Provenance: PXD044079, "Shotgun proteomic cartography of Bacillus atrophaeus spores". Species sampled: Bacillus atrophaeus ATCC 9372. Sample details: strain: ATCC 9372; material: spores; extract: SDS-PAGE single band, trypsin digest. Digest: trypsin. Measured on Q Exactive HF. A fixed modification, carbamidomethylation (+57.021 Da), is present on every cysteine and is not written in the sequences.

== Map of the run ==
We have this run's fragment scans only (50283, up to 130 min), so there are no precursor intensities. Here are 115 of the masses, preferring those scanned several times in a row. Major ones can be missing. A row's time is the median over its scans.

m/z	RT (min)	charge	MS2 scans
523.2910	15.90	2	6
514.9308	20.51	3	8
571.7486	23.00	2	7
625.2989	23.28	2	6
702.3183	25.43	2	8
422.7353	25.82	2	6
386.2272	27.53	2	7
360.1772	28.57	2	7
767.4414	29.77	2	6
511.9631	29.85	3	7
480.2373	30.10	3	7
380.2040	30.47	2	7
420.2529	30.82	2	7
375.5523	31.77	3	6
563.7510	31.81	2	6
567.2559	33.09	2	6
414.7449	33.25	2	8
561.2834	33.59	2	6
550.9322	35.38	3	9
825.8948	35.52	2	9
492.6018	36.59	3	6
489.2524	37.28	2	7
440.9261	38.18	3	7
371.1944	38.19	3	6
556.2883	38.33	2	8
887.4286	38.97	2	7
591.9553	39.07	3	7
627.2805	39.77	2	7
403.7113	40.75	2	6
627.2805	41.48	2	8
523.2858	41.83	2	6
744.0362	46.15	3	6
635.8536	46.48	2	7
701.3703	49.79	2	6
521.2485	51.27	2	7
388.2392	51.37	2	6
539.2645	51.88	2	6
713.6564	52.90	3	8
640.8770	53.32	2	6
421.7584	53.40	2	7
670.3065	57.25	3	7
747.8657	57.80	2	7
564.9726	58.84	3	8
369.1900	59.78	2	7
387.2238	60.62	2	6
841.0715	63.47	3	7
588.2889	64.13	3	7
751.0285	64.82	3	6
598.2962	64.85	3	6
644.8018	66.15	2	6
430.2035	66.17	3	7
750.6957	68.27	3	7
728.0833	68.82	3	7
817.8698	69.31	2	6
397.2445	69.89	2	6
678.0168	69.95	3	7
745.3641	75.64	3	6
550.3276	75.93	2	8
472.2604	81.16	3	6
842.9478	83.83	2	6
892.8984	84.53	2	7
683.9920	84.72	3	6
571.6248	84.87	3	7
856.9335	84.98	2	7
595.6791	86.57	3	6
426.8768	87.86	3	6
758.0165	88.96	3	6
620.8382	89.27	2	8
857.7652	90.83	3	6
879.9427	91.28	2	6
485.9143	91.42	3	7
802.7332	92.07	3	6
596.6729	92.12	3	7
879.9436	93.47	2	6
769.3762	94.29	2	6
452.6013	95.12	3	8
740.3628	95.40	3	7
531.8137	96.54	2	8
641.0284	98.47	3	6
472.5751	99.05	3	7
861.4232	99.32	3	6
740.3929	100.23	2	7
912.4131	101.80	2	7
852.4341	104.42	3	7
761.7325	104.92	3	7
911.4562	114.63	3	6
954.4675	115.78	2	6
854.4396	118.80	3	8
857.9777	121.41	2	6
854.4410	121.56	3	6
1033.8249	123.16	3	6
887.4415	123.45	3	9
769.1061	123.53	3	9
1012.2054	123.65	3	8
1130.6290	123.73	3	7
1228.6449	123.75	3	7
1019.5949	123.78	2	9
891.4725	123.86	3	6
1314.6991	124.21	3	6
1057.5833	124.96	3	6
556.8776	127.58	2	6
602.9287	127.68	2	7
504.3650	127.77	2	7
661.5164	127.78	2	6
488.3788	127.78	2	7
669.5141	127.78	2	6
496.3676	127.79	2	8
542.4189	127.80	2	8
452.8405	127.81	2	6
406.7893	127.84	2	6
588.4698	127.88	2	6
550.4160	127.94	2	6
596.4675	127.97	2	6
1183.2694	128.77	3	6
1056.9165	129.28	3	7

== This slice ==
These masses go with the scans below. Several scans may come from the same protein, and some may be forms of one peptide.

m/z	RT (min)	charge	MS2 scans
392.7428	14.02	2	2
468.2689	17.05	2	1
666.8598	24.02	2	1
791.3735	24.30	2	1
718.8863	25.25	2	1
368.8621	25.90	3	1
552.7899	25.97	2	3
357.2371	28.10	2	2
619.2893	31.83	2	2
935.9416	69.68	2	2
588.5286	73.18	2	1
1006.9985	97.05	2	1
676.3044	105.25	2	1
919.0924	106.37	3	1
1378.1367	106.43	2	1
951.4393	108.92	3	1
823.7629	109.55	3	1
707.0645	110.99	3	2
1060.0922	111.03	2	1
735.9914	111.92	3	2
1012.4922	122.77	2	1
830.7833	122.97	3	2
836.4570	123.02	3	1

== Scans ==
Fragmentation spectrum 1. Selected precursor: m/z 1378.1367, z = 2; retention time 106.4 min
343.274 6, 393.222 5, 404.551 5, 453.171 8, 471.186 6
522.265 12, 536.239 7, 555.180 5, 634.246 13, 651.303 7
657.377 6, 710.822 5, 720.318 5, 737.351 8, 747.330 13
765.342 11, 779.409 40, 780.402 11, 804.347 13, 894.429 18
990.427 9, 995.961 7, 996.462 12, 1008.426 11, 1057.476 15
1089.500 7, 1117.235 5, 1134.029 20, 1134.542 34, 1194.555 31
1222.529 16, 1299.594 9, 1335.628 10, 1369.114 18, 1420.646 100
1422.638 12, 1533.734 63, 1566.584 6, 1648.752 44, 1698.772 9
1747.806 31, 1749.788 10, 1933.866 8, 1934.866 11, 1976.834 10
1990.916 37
Peaks accounted for: 393.222: y(3) | 522.265: y(4) | 651.303: y(5) | 779.409: y(6) | 894.429: y(7) | 1057.476: y(8) | 1194.555: y(9) | 1420.646: y(11) | 1533.734: y(12) | 1648.752: y(13) | 1747.806: y(14) | 1933.866: y(15) | 1990.916: y(16) | 995.961: y(16)²⁺ | 1134.029: y(18)²⁺ | 765.342: b(8) | 1008.426: b(10) | 1222.529: b(12) | 1335.628: b(13) | 1698.772: b(16) | 1976.834: b(18) | 471.186: b(6)-H2O | 634.246: b(7)-H2O | 747.330: b(8)-H2O | 804.347: b(9)-H2O | 990.427: b(10)-H2O | 1089.500: b(11)-H2O | 1369.114: precursor-H2O²⁺ | 996.462: y(16)²⁺ M+1 | 1934.866: y(15) M+1
Candidates, best first: {"TGAGSDYLGWVDLPEHYDKEEFAR": 0.99}

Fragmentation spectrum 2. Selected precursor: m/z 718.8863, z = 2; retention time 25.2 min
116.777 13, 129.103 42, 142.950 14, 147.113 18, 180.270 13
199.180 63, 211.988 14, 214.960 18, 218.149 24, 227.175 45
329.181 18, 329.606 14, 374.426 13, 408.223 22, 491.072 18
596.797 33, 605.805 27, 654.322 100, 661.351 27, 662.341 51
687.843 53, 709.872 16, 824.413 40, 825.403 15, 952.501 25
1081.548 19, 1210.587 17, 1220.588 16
Peaks accounted for: 147.113: y(1) | 218.149: y(2) | 661.351: y(6) | 824.413: y(7) | 952.501: y(8) | 1081.548: y(9) | 1210.587: y(10) | 605.805: y(10)²⁺ | 662.341: y(11)²⁺ | 227.175: b(2) | 129.103: y(1)-H2O | 329.181: y(3)-H2O | 596.797: y(10)-H2O²⁺ | 408.223: b(7)-H2O²⁺ | 199.180: a(2) | 709.872: precursor-H2O²⁺
Candidates, best first: {"LLEEKYGKEEAK": 0.99}

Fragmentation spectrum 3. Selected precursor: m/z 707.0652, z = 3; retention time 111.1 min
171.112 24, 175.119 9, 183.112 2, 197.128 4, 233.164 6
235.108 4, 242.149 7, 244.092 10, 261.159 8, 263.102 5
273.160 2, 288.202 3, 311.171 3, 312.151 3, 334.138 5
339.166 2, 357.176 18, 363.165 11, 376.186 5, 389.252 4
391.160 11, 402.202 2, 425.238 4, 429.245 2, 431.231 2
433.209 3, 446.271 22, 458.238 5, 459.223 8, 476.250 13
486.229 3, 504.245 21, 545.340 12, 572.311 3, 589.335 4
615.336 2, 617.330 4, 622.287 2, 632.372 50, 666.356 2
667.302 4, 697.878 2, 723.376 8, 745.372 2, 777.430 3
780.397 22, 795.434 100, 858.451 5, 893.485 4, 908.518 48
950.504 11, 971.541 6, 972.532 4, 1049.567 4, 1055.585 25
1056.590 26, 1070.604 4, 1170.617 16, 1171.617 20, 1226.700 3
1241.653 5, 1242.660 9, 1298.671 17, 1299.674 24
Peaks accounted for: 175.119: y(1) | 666.356: y(6) | 723.376: y(7) | 780.397: y(8) | 893.485: y(9) | 950.504: y(10) | 1049.567: y(11) | 745.372: b(7) | 858.451: b(8) | 971.541: b(9) | 1070.604: b(10) | 1226.700: b(12)
Candidates, best first: {"IKSDSDVLLVVGIGGSYLGAR": 0.90}
Probable second peptide in the scan: IGADFLYSVGTLR [z=2] - 171.112: b(2) | 242.149: b(3) | 288.202: y(2) | 357.176: b(4) | 389.252: y(3) | 446.271: y(4) | 504.245: b(5) | 545.340: y(5) | 617.330: b(6) | 632.372: y(6) | 795.434: y(7) | 908.518: y(8) | 1055.585: y(9) | 1170.617: y(10) | 1241.653: y(11) | 1298.671: y(12)

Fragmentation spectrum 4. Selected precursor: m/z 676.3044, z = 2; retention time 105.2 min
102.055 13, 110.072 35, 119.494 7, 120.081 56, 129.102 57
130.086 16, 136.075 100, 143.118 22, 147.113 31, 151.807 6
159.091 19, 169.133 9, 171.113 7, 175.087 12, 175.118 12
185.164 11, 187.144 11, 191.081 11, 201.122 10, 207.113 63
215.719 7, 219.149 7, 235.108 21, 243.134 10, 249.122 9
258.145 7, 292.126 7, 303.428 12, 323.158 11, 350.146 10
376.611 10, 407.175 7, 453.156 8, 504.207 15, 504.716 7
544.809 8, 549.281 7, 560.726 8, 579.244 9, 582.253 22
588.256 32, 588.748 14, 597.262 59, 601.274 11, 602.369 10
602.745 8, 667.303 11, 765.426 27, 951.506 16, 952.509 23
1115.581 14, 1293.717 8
Peaks accounted for: none
Candidates, best first: none found

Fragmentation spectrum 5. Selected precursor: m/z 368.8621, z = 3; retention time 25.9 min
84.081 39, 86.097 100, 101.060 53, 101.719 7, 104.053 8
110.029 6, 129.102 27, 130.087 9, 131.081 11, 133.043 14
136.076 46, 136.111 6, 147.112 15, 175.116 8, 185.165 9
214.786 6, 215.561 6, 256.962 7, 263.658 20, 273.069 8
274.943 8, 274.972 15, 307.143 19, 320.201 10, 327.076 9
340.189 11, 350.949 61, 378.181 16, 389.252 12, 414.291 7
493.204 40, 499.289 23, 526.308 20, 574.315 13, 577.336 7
Peaks accounted for: 147.112: y(1) | 307.143: y(2) | 378.181: y(3) | 493.204: y(4) | 499.289: b(4) | 129.102: y(1)-H2O | 130.087: y(1)-NH3 | 84.081: K-NH3 immonium | 86.097: L/I immonium | 133.043: C(cam) immonium
Candidates, best first: {"KQELIDACK": 0.99}

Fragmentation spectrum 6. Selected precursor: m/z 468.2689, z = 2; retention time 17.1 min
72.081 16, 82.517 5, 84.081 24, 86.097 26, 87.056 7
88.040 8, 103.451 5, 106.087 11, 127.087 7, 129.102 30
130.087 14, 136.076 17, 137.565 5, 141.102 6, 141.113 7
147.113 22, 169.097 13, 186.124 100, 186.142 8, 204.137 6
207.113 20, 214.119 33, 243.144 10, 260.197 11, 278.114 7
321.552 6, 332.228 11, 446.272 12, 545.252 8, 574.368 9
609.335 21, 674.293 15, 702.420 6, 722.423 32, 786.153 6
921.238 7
Peaks accounted for: 147.113: y(1) | 204.137: y(2) | 332.228: y(3) | 446.272: y(4) | 609.335: y(5) | 722.423: y(6) | 214.119: b(2) | 129.102: y(1)-H2O | 130.087: y(1)-NH3 | 87.056: a(1) | 186.124: a(2) | 243.144: int NK | 278.114: int YN | 72.081: V immonium | 84.081: K-NH3 immonium | 86.097: L/I immonium | 136.076: Y immonium
Candidates, best first: {"NVLYNKGK": 0.99}

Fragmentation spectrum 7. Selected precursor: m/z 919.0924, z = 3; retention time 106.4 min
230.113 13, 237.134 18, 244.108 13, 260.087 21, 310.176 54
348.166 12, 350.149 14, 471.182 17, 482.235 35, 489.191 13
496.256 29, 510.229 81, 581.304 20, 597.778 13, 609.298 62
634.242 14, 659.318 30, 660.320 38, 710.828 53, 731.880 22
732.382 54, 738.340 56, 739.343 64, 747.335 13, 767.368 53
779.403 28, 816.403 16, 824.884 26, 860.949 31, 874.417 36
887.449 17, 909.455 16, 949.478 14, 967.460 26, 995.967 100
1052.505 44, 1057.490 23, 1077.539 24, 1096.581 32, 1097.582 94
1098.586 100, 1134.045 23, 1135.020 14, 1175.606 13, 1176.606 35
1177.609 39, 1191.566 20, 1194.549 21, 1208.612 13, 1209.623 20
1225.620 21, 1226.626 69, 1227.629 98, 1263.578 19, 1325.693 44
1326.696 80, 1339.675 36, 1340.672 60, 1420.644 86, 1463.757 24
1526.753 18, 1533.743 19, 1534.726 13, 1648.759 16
Same neutral mass as scan 1, in a different charge state and at about the same time. Recurring here: scan 1's y(6), y(8), y(9), y(11), y(12), y(13), y(16)²⁺ and y(18)²⁺.
Peaks accounted for: 779.403: y(6) | 1057.490: y(8) | 1194.549: y(9) | 597.778: y(9)²⁺ | 1420.644: y(11) | 710.828: y(11)²⁺ | 1533.743: y(12) | 767.368: y(12)²⁺ | 1648.759: y(13) | 824.884: y(13)²⁺ | 874.417: y(14)²⁺ | 967.460: y(15)²⁺ | 995.967: y(16)²⁺ | 1052.505: y(17)²⁺ | 1134.045: y(18)²⁺ | 1191.566: y(19)²⁺ | 1263.578: y(21)²⁺ | 230.113: b(3) | 489.191: b(6) | 471.182: b(6)-H2O | 634.242: b(7)-H2O | 747.335: b(8)-H2O | 260.087: int GSD
Candidates, best first: {"TGAGSDYLGWVDLPEHYDKEEFAR": 0.99}

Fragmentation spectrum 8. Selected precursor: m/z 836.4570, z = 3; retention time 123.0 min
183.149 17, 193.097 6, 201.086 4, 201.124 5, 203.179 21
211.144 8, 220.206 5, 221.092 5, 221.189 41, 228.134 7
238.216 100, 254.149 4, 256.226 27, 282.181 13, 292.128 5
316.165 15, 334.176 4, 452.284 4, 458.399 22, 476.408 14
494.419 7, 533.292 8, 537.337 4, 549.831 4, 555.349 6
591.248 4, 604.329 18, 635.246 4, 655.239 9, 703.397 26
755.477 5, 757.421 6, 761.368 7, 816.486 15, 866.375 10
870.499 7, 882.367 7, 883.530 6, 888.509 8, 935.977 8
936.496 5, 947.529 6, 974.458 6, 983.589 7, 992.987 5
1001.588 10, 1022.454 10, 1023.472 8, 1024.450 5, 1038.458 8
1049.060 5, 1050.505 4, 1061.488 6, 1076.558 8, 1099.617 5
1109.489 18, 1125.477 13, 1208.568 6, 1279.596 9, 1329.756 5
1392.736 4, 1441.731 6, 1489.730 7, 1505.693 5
Peaks accounted for: 655.239: y(5) | 882.367: y(7) | 1038.458: y(9) | 1125.477: y(10) | 334.176: b(3) | 888.509: b(9) | 1001.588: b(10) | 974.458: y(9)-CH4SO | 1061.488: y(10)-CH4SO | 1441.731: y(14)-CH4SO | 935.977: y(18)-NH3²⁺ | 316.165: b(3)-H2O | 757.421: b(8)-H2O | 870.499: b(9)-H2O | 983.589: b(10)-H2O
Candidates, best first: {"FSVLTAVGLLPIAVSGVNIDDM(+15.99)MK selected as M+1": 0.45, "FSVLTAVGLLPIAVSGVNIDDMM(+15.99)K selected as M+1": 0.40}
Same sequence; the site is what is uncertain.

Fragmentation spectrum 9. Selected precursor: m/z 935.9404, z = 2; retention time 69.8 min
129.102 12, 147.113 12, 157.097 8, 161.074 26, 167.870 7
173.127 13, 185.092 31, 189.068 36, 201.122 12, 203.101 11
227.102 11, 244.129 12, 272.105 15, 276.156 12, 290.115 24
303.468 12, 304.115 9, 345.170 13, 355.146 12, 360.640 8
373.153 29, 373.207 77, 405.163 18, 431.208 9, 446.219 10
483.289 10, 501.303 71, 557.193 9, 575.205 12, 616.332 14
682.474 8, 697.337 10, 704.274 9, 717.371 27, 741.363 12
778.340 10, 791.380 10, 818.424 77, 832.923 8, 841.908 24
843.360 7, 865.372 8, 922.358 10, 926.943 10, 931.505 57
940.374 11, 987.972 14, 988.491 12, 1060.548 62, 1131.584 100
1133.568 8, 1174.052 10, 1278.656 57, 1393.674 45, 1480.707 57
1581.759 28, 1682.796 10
Peaks accounted for: 147.113: y(1) | 276.156: y(2) | 373.207: y(3) | 501.303: y(4) | 616.332: y(5) | 717.371: y(6) | 818.424: y(7) | 931.505: y(8) | 1060.548: y(9) | 1131.584: y(10) | 1278.656: y(11) | 1393.674: y(12) | 697.337: y(12)²⁺ | 1480.707: y(13) | 1581.759: y(14) | 791.380: y(14)²⁺ | 1682.796: y(15) | 841.908: y(15)²⁺ | 189.068: b(2) | 290.115: b(3) | 940.374: b(9) | 129.102: y(1)-H2O | 483.289: y(4)-H2O | 272.105: b(3)-H2O | 373.153: b(4)-H2O | 575.205: b(6)-H2O | 922.358: b(9)-H2O | 161.074: a(2) | 926.943: precursor-H2O²⁺ | 185.092: int TT-H2O | 203.101: int TT | 227.102: int PE | 244.129: int DK | 304.115: int TSD | 405.163: int TTSD | 446.219: int TTDK
Candidates, best first: {"GMTTSDFAEITTDKPEK": 0.99}

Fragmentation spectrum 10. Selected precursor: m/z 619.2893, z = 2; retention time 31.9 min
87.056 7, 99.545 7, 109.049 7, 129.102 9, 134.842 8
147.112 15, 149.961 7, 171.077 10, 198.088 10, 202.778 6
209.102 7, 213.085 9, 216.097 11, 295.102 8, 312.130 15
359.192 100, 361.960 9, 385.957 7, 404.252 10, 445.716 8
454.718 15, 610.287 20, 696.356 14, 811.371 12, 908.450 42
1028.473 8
Peaks accounted for: 147.112: y(1) | 404.252: y(4) | 696.356: y(6) | 811.371: y(7) | 908.450: y(8) | 454.718: y(8)²⁺ | 216.097: b(2) | 129.102: y(1)-H2O | 445.716: y(8)-H2O²⁺ | 198.088: b(2)-H2O | 312.130: b(3)-H2O | 610.287: precursor-H2O²⁺ | 213.085: int PD | 87.056: N immonium
Candidates, best first: {"QSNPDYEGTVK": 0.99}

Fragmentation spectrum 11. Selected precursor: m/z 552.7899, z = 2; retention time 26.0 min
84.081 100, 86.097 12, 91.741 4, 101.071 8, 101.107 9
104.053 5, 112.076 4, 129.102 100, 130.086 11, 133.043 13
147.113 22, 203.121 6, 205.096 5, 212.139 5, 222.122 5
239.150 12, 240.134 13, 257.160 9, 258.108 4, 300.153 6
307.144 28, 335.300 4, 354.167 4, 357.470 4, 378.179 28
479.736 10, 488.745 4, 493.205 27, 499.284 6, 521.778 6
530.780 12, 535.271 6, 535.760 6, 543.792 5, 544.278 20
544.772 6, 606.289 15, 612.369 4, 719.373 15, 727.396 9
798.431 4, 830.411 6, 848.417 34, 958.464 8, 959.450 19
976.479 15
Same neutral mass as scan 5, at another charge and at about the same time. The peaks in common include scan 5's b(4), y(1), y(2), y(3) and y(4).
Peaks accounted for: 147.113: y(1) | 307.144: y(2) | 378.179: y(3) | 493.205: y(4) | 606.289: y(5) | 719.373: y(6) | 848.417: y(7) | 976.479: y(8) | 488.745: y(8)²⁺ | 257.160: b(2) | 499.284: b(4) | 612.369: b(5) | 727.396: b(6) | 798.431: b(7) | 958.464: b(8) | 479.736: b(8)²⁺ | 129.102: y(1)-H2O | 130.086: y(1)-NH3 | 830.411: y(7)-H2O | 959.450: y(8)-NH3 | 239.150: b(2)-H2O | 240.134: b(2)-NH3 | 101.107: a(1) | 544.278: precursor-NH3²⁺ | 258.108: int QE | 300.153: int IDA | 84.081: K-NH3 immonium | 86.097: L/I immonium | 101.071: Q immonium | 133.043: C(cam) immonium
Candidates, best first: {"KQELIDACK": 0.99}

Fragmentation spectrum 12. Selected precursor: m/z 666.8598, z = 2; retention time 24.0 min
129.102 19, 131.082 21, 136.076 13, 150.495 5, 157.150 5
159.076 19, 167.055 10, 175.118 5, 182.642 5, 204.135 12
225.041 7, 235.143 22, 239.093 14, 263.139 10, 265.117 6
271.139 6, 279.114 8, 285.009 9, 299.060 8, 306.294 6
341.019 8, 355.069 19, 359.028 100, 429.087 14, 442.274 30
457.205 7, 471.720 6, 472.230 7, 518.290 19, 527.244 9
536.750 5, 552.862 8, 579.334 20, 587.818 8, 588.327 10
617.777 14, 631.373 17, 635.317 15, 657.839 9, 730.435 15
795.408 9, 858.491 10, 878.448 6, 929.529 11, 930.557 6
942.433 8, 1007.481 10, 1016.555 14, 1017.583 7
Peaks accounted for: 204.135: y(2) | 518.290: y(5) | 631.373: y(6) | 730.435: y(7) | 858.491: y(8) | 929.529: y(9) | 1016.555: y(10) | 587.818: y(12)²⁺ | 159.076: b(2) | 129.102: y(1)-H2O | 457.205: b(6)-H2O | 131.082: a(2) | 657.839: precursor-H2O²⁺
Candidates, best first: {"SAGTSAQVLGKEGK": 0.99}

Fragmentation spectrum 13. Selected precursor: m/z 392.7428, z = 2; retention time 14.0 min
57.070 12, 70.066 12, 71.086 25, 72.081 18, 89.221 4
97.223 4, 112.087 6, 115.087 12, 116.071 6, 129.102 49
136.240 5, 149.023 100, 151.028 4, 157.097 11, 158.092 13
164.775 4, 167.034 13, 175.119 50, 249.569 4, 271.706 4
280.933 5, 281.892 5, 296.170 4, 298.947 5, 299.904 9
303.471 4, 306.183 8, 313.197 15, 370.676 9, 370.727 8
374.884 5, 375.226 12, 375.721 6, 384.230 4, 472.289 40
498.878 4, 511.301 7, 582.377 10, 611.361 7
Peaks accounted for: 175.119: y(1) | 472.289: y(4) | 157.097: b(2) | 313.197: b(3) | 511.301: b(5) | 158.092: y(1)-NH3 | 611.361: y(5)-NH3 | 306.183: y(5)-NH3²⁺ | 296.170: b(3)-NH3 | 129.102: a(2) | 384.230: precursor-NH3²⁺ | 70.066: P immonium | 72.081: V immonium | 112.087: R-NH3 immonium
Candidates, best first: {"GVRPTVR": 0.98}

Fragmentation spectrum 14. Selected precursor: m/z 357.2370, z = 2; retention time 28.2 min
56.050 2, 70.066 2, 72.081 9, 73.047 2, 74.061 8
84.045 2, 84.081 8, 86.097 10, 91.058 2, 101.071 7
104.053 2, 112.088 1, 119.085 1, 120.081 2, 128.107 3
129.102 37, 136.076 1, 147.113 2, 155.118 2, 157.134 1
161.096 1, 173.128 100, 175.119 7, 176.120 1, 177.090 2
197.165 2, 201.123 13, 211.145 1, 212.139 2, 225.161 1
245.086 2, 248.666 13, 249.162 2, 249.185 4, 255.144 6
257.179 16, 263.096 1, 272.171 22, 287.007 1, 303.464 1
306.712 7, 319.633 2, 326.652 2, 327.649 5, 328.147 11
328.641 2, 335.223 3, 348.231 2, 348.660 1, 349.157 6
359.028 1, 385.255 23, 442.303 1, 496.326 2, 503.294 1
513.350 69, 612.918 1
Peaks accounted for: none
Candidates, best first: no peptide assigned

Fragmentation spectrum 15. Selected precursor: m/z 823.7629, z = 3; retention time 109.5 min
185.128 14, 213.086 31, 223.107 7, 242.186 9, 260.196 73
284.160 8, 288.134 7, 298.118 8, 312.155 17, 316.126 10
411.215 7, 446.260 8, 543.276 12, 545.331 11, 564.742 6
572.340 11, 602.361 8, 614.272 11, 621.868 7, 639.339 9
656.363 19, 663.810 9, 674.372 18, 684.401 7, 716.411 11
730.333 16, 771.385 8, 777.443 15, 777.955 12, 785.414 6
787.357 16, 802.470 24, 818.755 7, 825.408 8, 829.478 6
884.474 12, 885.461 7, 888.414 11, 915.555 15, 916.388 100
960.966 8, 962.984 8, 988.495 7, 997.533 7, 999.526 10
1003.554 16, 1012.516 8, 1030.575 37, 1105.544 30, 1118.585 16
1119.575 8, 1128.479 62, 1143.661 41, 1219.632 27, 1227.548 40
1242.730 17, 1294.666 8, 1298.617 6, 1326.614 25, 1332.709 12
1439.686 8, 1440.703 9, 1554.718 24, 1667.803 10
Peaks accounted for: 260.196: y(2) | 446.260: y(4) | 545.331: y(5) | 674.372: y(6) | 802.470: y(7) | 915.555: y(8) | 1030.575: y(9) | 1143.661: y(10) | 572.340: y(10)²⁺ | 1242.730: y(11) | 621.868: y(11)²⁺ | 777.443: y(14)²⁺ | 785.414: y(21)³⁺ | 730.333: b(6) | 787.357: b(7) | 916.388: b(8) | 1128.479: b(10) | 564.742: b(10)²⁺ | 1227.548: b(11) | 614.272: b(11)²⁺ | 1326.614: b(12) | 663.810: b(12)²⁺ | 1439.686: b(13) | 1554.718: b(14) | 1667.803: b(15) | 962.984: b(17)²⁺ | 1012.516: b(18)²⁺ | 1105.544: b(20)²⁺ | 242.186: y(2)-H2O | 656.363: y(6)-H2O | 825.408: b(15)-H2O²⁺ | 1298.617: a(12) | 213.086: int PD | 312.155: int PDV | 639.339: int PDVVLD
Candidates, best first: {"DREESLGEPDVVLDIKEVADIK": 0.99}

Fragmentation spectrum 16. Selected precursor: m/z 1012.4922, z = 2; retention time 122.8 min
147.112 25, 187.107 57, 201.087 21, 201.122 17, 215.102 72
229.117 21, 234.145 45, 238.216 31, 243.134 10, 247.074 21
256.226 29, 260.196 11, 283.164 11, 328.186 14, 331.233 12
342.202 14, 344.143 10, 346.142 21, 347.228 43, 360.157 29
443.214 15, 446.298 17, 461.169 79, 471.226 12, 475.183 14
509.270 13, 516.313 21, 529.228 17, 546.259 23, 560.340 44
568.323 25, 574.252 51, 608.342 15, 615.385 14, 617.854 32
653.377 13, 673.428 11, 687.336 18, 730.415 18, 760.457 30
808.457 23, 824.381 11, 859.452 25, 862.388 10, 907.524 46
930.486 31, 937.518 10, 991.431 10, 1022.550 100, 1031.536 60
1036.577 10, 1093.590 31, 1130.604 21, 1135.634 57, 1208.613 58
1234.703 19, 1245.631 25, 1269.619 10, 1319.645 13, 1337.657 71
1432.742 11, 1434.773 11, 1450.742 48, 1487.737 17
Peaks accounted for: 147.112: y(1) | 234.145: y(2) | 347.228: y(3) | 446.298: y(4) | 560.340: y(5) | 673.428: y(6) | 760.457: y(7) | 907.524: y(8) | 1022.550: y(9) | 1093.590: y(10) | 1208.613: y(11) | 1337.657: y(12) | 1450.742: y(13) | 215.102: b(2) | 346.142: b(3) | 461.169: b(4) | 574.252: b(5) | 687.336: b(6) | 1319.645: y(12)-H2O | 1432.742: y(13)-H2O | 187.107: a(2) | 546.259: a(5) | 201.122: int SI | 229.117: int DL | 243.134: int LE | 247.074: int MD | 342.202: int DLL | 360.157: int MDL
Candidates, best first: {"DVMDLLEDADFSINVISK": 0.90}
Probable second peptide in the scan: VPTPNVSLVDLVAELNQDVTAEDVNAALK [z=3] - 260.196: y(2) | 331.233: y(3) | 509.270: b(5) | 516.313: y(5) | 608.342: b(6) | 615.385: y(6) | 808.457: b(8) | 859.452: y(8) | 930.486: y(9) | 1031.536: y(10) | 1130.604: y(11) | 1135.634: b(11) | 1234.703: b(12) | 1245.631: y(12) | 1434.773: b(14) | 1487.737: y(14)

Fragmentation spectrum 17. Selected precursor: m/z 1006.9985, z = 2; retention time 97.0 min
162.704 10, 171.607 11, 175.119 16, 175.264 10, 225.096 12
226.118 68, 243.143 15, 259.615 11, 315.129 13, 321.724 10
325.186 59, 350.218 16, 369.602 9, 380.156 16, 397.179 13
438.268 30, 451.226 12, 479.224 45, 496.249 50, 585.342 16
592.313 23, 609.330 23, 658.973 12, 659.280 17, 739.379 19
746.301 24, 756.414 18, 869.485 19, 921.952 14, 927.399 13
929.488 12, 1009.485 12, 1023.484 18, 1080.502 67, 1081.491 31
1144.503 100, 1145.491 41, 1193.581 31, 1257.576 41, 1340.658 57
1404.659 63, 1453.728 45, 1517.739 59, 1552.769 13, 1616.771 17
Peaks accounted for: 175.119: y(1) | 659.280: y(5) | 746.301: y(6) | 1144.503: y(10) | 1257.576: y(11) | 1404.659: y(12) | 1517.739: y(13) | 397.179: b(4) | 496.249: b(5) | 609.330: b(6) | 756.414: b(7) | 869.485: b(8) | 1023.484: y(9)-CH4SO | 1080.502: y(10)-CH4SO | 1193.581: y(11)-CH4SO | 1340.658: y(12)-CH4SO | 380.156: b(4)-NH3 | 479.224: b(5)-NH3 | 592.313: b(6)-NH3 | 739.379: b(7)-NH3 | 226.118: int PQ | 325.186: int PQV | 438.268: int PQVI | 585.342: int PQVIF
Candidates, best first: {"GNPQVIFIGNNISSSYM(+15.99)R": 0.90}

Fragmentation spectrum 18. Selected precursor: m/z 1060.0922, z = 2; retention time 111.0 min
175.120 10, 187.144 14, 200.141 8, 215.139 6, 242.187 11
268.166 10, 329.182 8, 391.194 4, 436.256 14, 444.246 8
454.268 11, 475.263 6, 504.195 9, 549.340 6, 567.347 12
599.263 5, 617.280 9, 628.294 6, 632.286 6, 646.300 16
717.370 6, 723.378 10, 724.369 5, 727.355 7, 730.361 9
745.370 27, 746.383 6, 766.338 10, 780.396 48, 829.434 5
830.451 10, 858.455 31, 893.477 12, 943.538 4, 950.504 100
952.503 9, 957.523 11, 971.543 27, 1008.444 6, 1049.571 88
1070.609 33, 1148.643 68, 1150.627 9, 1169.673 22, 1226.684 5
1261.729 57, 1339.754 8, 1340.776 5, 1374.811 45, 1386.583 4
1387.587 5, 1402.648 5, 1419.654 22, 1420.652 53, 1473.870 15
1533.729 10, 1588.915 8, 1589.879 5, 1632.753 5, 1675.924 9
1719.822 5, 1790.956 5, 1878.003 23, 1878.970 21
The same neutral mass as scan 3, at another charge and at about the same time. The peaks in common include that scan's b(10), b(12), y(1), y(7), y(8), y(9), y(10) and y(11).
Peaks accounted for: 175.120: y(1) | 723.378: y(7) | 780.396: y(8) | 893.477: y(9) | 950.504: y(10) | 1049.571: y(11) | 1148.643: y(12) | 1261.729: y(13) | 1374.811: y(14) | 1473.870: y(15) | 1588.915: y(16) | 1675.924: y(17) | 1790.956: y(18) | 1878.003: y(19) | 242.187: b(2) | 444.246: b(4) | 646.300: b(6) | 745.370: b(7) | 858.455: b(8) | 971.543: b(9) | 1070.609: b(10) | 1169.673: b(11) | 1226.684: b(12) | 628.294: b(6)-H2O | 727.355: b(7)-H2O | 943.538: a(9)
Candidates, best first: {"IKSDSDVLLVVGIGGSYLGAR": 0.99}

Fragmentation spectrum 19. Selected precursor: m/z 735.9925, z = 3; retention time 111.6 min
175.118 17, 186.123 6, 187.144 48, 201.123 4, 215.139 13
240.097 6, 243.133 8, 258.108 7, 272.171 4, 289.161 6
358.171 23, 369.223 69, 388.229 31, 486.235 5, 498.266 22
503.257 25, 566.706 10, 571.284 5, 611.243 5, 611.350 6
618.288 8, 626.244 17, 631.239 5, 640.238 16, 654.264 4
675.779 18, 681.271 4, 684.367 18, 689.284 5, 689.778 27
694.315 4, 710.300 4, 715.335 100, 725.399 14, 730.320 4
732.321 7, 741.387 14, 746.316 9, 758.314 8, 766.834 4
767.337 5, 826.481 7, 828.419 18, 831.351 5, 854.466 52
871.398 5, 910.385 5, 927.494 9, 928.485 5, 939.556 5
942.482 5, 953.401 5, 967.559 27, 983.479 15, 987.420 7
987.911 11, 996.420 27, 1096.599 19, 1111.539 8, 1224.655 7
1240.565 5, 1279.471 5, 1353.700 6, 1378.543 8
Peaks accounted for: 175.118: y(1) | 289.161: y(3) | 388.229: y(4) | 503.257: y(5) | 618.288: y(6) | 715.335: y(7) | 358.171: y(7)²⁺ | 828.419: y(8) | 927.494: y(9) | 766.834: y(14)²⁺ | 831.351: y(15)²⁺ | 996.420: y(18)²⁺ | 215.139: b(2) | 1279.471: b(11) | 1378.543: b(12) | 486.235: y(5)-NH3 | 758.314: y(14)-NH3²⁺ | 987.420: y(18)-H2O²⁺ | 987.911: y(18)-NH3²⁺ | 187.144: a(2) | 730.320: precursor-NH3³⁺ | 201.123: int LS | 767.337: y(14)²⁺ M+1
Candidates, best first: {"TLSNEEGFESFVIPDDVGGR with a calcium ion in place of two protons (+37.947 Da) (unlocalised)": 0.90}

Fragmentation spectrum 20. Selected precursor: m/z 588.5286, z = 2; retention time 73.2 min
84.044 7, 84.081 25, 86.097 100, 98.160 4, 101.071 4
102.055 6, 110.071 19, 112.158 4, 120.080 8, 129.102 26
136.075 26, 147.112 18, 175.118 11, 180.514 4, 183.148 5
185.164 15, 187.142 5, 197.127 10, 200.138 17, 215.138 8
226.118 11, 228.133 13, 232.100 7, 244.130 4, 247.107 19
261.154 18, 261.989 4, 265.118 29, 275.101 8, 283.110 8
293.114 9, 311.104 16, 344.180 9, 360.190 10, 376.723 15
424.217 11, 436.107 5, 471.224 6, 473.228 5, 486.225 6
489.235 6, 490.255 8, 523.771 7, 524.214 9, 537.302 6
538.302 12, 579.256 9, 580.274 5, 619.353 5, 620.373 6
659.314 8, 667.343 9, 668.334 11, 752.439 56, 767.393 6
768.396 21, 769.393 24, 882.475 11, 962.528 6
Peaks accounted for: none
Candidates, best first: unidentified

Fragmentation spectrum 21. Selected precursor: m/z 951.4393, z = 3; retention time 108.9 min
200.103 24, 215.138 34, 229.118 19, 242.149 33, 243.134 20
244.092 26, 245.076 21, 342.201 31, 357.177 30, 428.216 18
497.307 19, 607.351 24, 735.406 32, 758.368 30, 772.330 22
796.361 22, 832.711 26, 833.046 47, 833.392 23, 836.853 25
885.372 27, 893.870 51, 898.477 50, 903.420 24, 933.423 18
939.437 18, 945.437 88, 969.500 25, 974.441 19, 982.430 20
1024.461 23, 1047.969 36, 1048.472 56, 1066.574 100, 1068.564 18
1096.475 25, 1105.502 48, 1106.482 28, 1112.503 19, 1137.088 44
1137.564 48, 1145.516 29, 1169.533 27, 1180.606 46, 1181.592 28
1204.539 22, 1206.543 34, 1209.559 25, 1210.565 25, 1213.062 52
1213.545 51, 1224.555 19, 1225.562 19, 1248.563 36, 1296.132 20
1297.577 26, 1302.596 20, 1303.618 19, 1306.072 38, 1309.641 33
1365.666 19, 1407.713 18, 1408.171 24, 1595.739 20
Peaks accounted for: 607.351: y(5) | 735.406: y(6) | 898.477: y(7) | 969.500: y(8) | 1066.574: y(9) | 1180.606: y(10) | 1309.641: y(11) | 903.420: y(15)²⁺ | 974.441: y(17)²⁺ | 1047.969: y(18)²⁺ | 1105.502: y(19)²⁺ | 1169.533: y(20)²⁺ | 1213.062: y(21)²⁺ | 1248.563: y(22)²⁺ | 1306.072: y(23)²⁺ | 242.149: b(3) | 357.177: b(4) | 428.216: b(5) | 758.368: b(8) | 772.330: b(15)²⁺ | 836.853: b(16)²⁺ | 893.870: b(17)²⁺ | 1096.475: y(19)-H2O²⁺ | 1204.539: y(21)-NH3²⁺ | 1297.577: y(23)-NH3²⁺ | 885.372: b(17)-NH3²⁺ | 945.437: precursor-H2O³⁺ | 215.138: int EL-CO | 229.118: int LD | 243.134: int EL | 244.092: int EN | 1048.472: y(18)²⁺ M+1
Candidates, best first: {"GALDASKDFAASELEENPAYQYAVVR, carrying a calcium ion in place of two protons (+37.947 Da) at an undetermined site": 0.90}

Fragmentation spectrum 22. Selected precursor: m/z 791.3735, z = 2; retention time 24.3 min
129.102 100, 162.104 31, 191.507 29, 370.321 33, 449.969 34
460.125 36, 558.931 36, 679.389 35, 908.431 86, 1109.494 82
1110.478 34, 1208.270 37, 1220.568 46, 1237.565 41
Peaks accounted for: 908.431: y(8) | 1109.494: y(10) | 1237.565: y(11) | 129.102: y(1)-H2O
Candidates, best first: {"TDKQSNPDYEGTVK": 0.60}

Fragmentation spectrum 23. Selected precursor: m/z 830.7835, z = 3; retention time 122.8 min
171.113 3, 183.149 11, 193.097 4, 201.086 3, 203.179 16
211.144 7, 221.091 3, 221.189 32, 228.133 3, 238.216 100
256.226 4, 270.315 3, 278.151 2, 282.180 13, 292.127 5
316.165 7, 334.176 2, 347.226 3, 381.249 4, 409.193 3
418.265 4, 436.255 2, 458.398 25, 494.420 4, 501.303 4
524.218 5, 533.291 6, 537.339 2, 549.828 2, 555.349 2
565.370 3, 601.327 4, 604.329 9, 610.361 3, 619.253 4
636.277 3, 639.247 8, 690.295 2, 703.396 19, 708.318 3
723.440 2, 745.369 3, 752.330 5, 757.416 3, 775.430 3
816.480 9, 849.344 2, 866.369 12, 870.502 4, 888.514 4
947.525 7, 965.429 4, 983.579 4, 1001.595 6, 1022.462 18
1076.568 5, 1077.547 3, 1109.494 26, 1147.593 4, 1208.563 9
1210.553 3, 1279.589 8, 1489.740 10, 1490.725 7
Peaks accounted for: 278.151: y(2) | 409.193: y(3) | 524.218: y(4) | 639.247: y(5) | 752.330: y(6) | 866.369: y(7) | 965.429: y(8) | 1022.462: y(9) | 1109.494: y(10) | 1208.563: y(11) | 1279.589: y(12) | 1489.740: y(14) | 745.369: y(14)²⁺ | 334.176: b(3) | 775.430: b(8) | 888.514: b(9) | 1001.595: b(10) | 849.344: y(7)-NH3 | 316.165: b(3)-H2O | 601.327: b(6)-H2O | 757.416: b(8)-H2O | 870.502: b(9)-H2O | 983.579: b(10)-H2O | 228.133: int AVG | 282.180: int PIA | 381.249: int GLLP
Candidates, best first: {"FSVLTAVGLLPIAVSGVNIDDMMK": 0.99}
Probable second peptide in the scan: GYAMNVAETASTFAEMIVADATVK [z=3] - 221.091: b(2) | 292.127: b(3) | 347.226: y(3) | 418.265: y(4) | 533.291: y(5) | 604.329: y(6) | 636.277: b(6) | 703.396: y(7) | 816.480: y(8) | 1147.593: y(11)

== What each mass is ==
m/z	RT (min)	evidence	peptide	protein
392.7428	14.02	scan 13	GVRPTVR	rplB
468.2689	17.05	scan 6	NVLYNKGK	pgi
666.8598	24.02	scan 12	SAGTSAQVLGKEGK	rplB
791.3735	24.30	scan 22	TDKQSNPDYEGTVK (uncertain)	YhfM-like domain-containing protein (A0ABN3ZBG3), if the peptide is right
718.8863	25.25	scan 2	LLEEKYGKEEAK	pgi
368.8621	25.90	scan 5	KQELIDACK	Deacetylase (A0ABN3Z9I4)
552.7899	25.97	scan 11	KQELIDACK	Deacetylase (A0ABN3Z9I4)
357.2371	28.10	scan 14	unknown	-
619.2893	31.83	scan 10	QSNPDYEGTVK	YhfM-like domain-containing protein (A0ABN3ZBG3)
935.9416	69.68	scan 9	GMTTSDFAEITTDKPEK	rplB
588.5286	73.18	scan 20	unknown	-
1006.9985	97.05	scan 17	GNPQVIFIGNNISSSYM(+15.99)R	pgi
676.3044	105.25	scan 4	unknown	-
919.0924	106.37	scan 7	TGAGSDYLGWVDLPEHYDKEEFAR	pgi
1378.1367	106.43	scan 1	TGAGSDYLGWVDLPEHYDKEEFAR	pgi
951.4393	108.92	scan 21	GALDASKDFAASELEENPAYQYAVVR plus a calcium ion in place of two protons (+37.947 Da), site not determined	pgi
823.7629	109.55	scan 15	DREESLGEPDVVLDIKEVADIK	Deacetylase (A0ABN3Z9I4)
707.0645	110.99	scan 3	IKSDSDVLLVVGIGGSYLGAR	pgi
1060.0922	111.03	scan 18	IKSDSDVLLVVGIGGSYLGAR	pgi
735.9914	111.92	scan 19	TLSNEEGFESFVIPDDVGGR plus a calcium ion in place of two protons (+37.947 Da), site not determined	pgi
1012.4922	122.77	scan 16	DVMDLLEDADFSINVISK	pgi
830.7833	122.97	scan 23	FSVLTAVGLLPIAVSGVNIDDMMK	pgi
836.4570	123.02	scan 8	FSVLTAVGLLPIAVSGVNIDDM(+15.99)MK selected as M+1 (site uncertain)	pgi

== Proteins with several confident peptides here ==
- Scans 1, 2, 3, 6, 7, 8, 16, 17, 18, 19, 21 and 23: 9 peptides of Glucose-6-phosphate isomerase (pgi, A0ABM5M0D8). These scans cover residues 38-61, 69-89, 109-144, 161-172 and 188-265 of its 450 residues.
- Scans 5, 11 and 15: 2 peptides of Deacetylase (BATR1942_08405, A0ABN3Z9I4). These scans cover residues 63-71 and 155-176 of its 221 residues.
- Scans 9, 12 and 13: 3 peptides of Large ribosomal subunit protein uL2 (rplB, A0ABN3ZIV0). These scans cover residues 15-31, 157-170 and 215-221 of its 277 residues.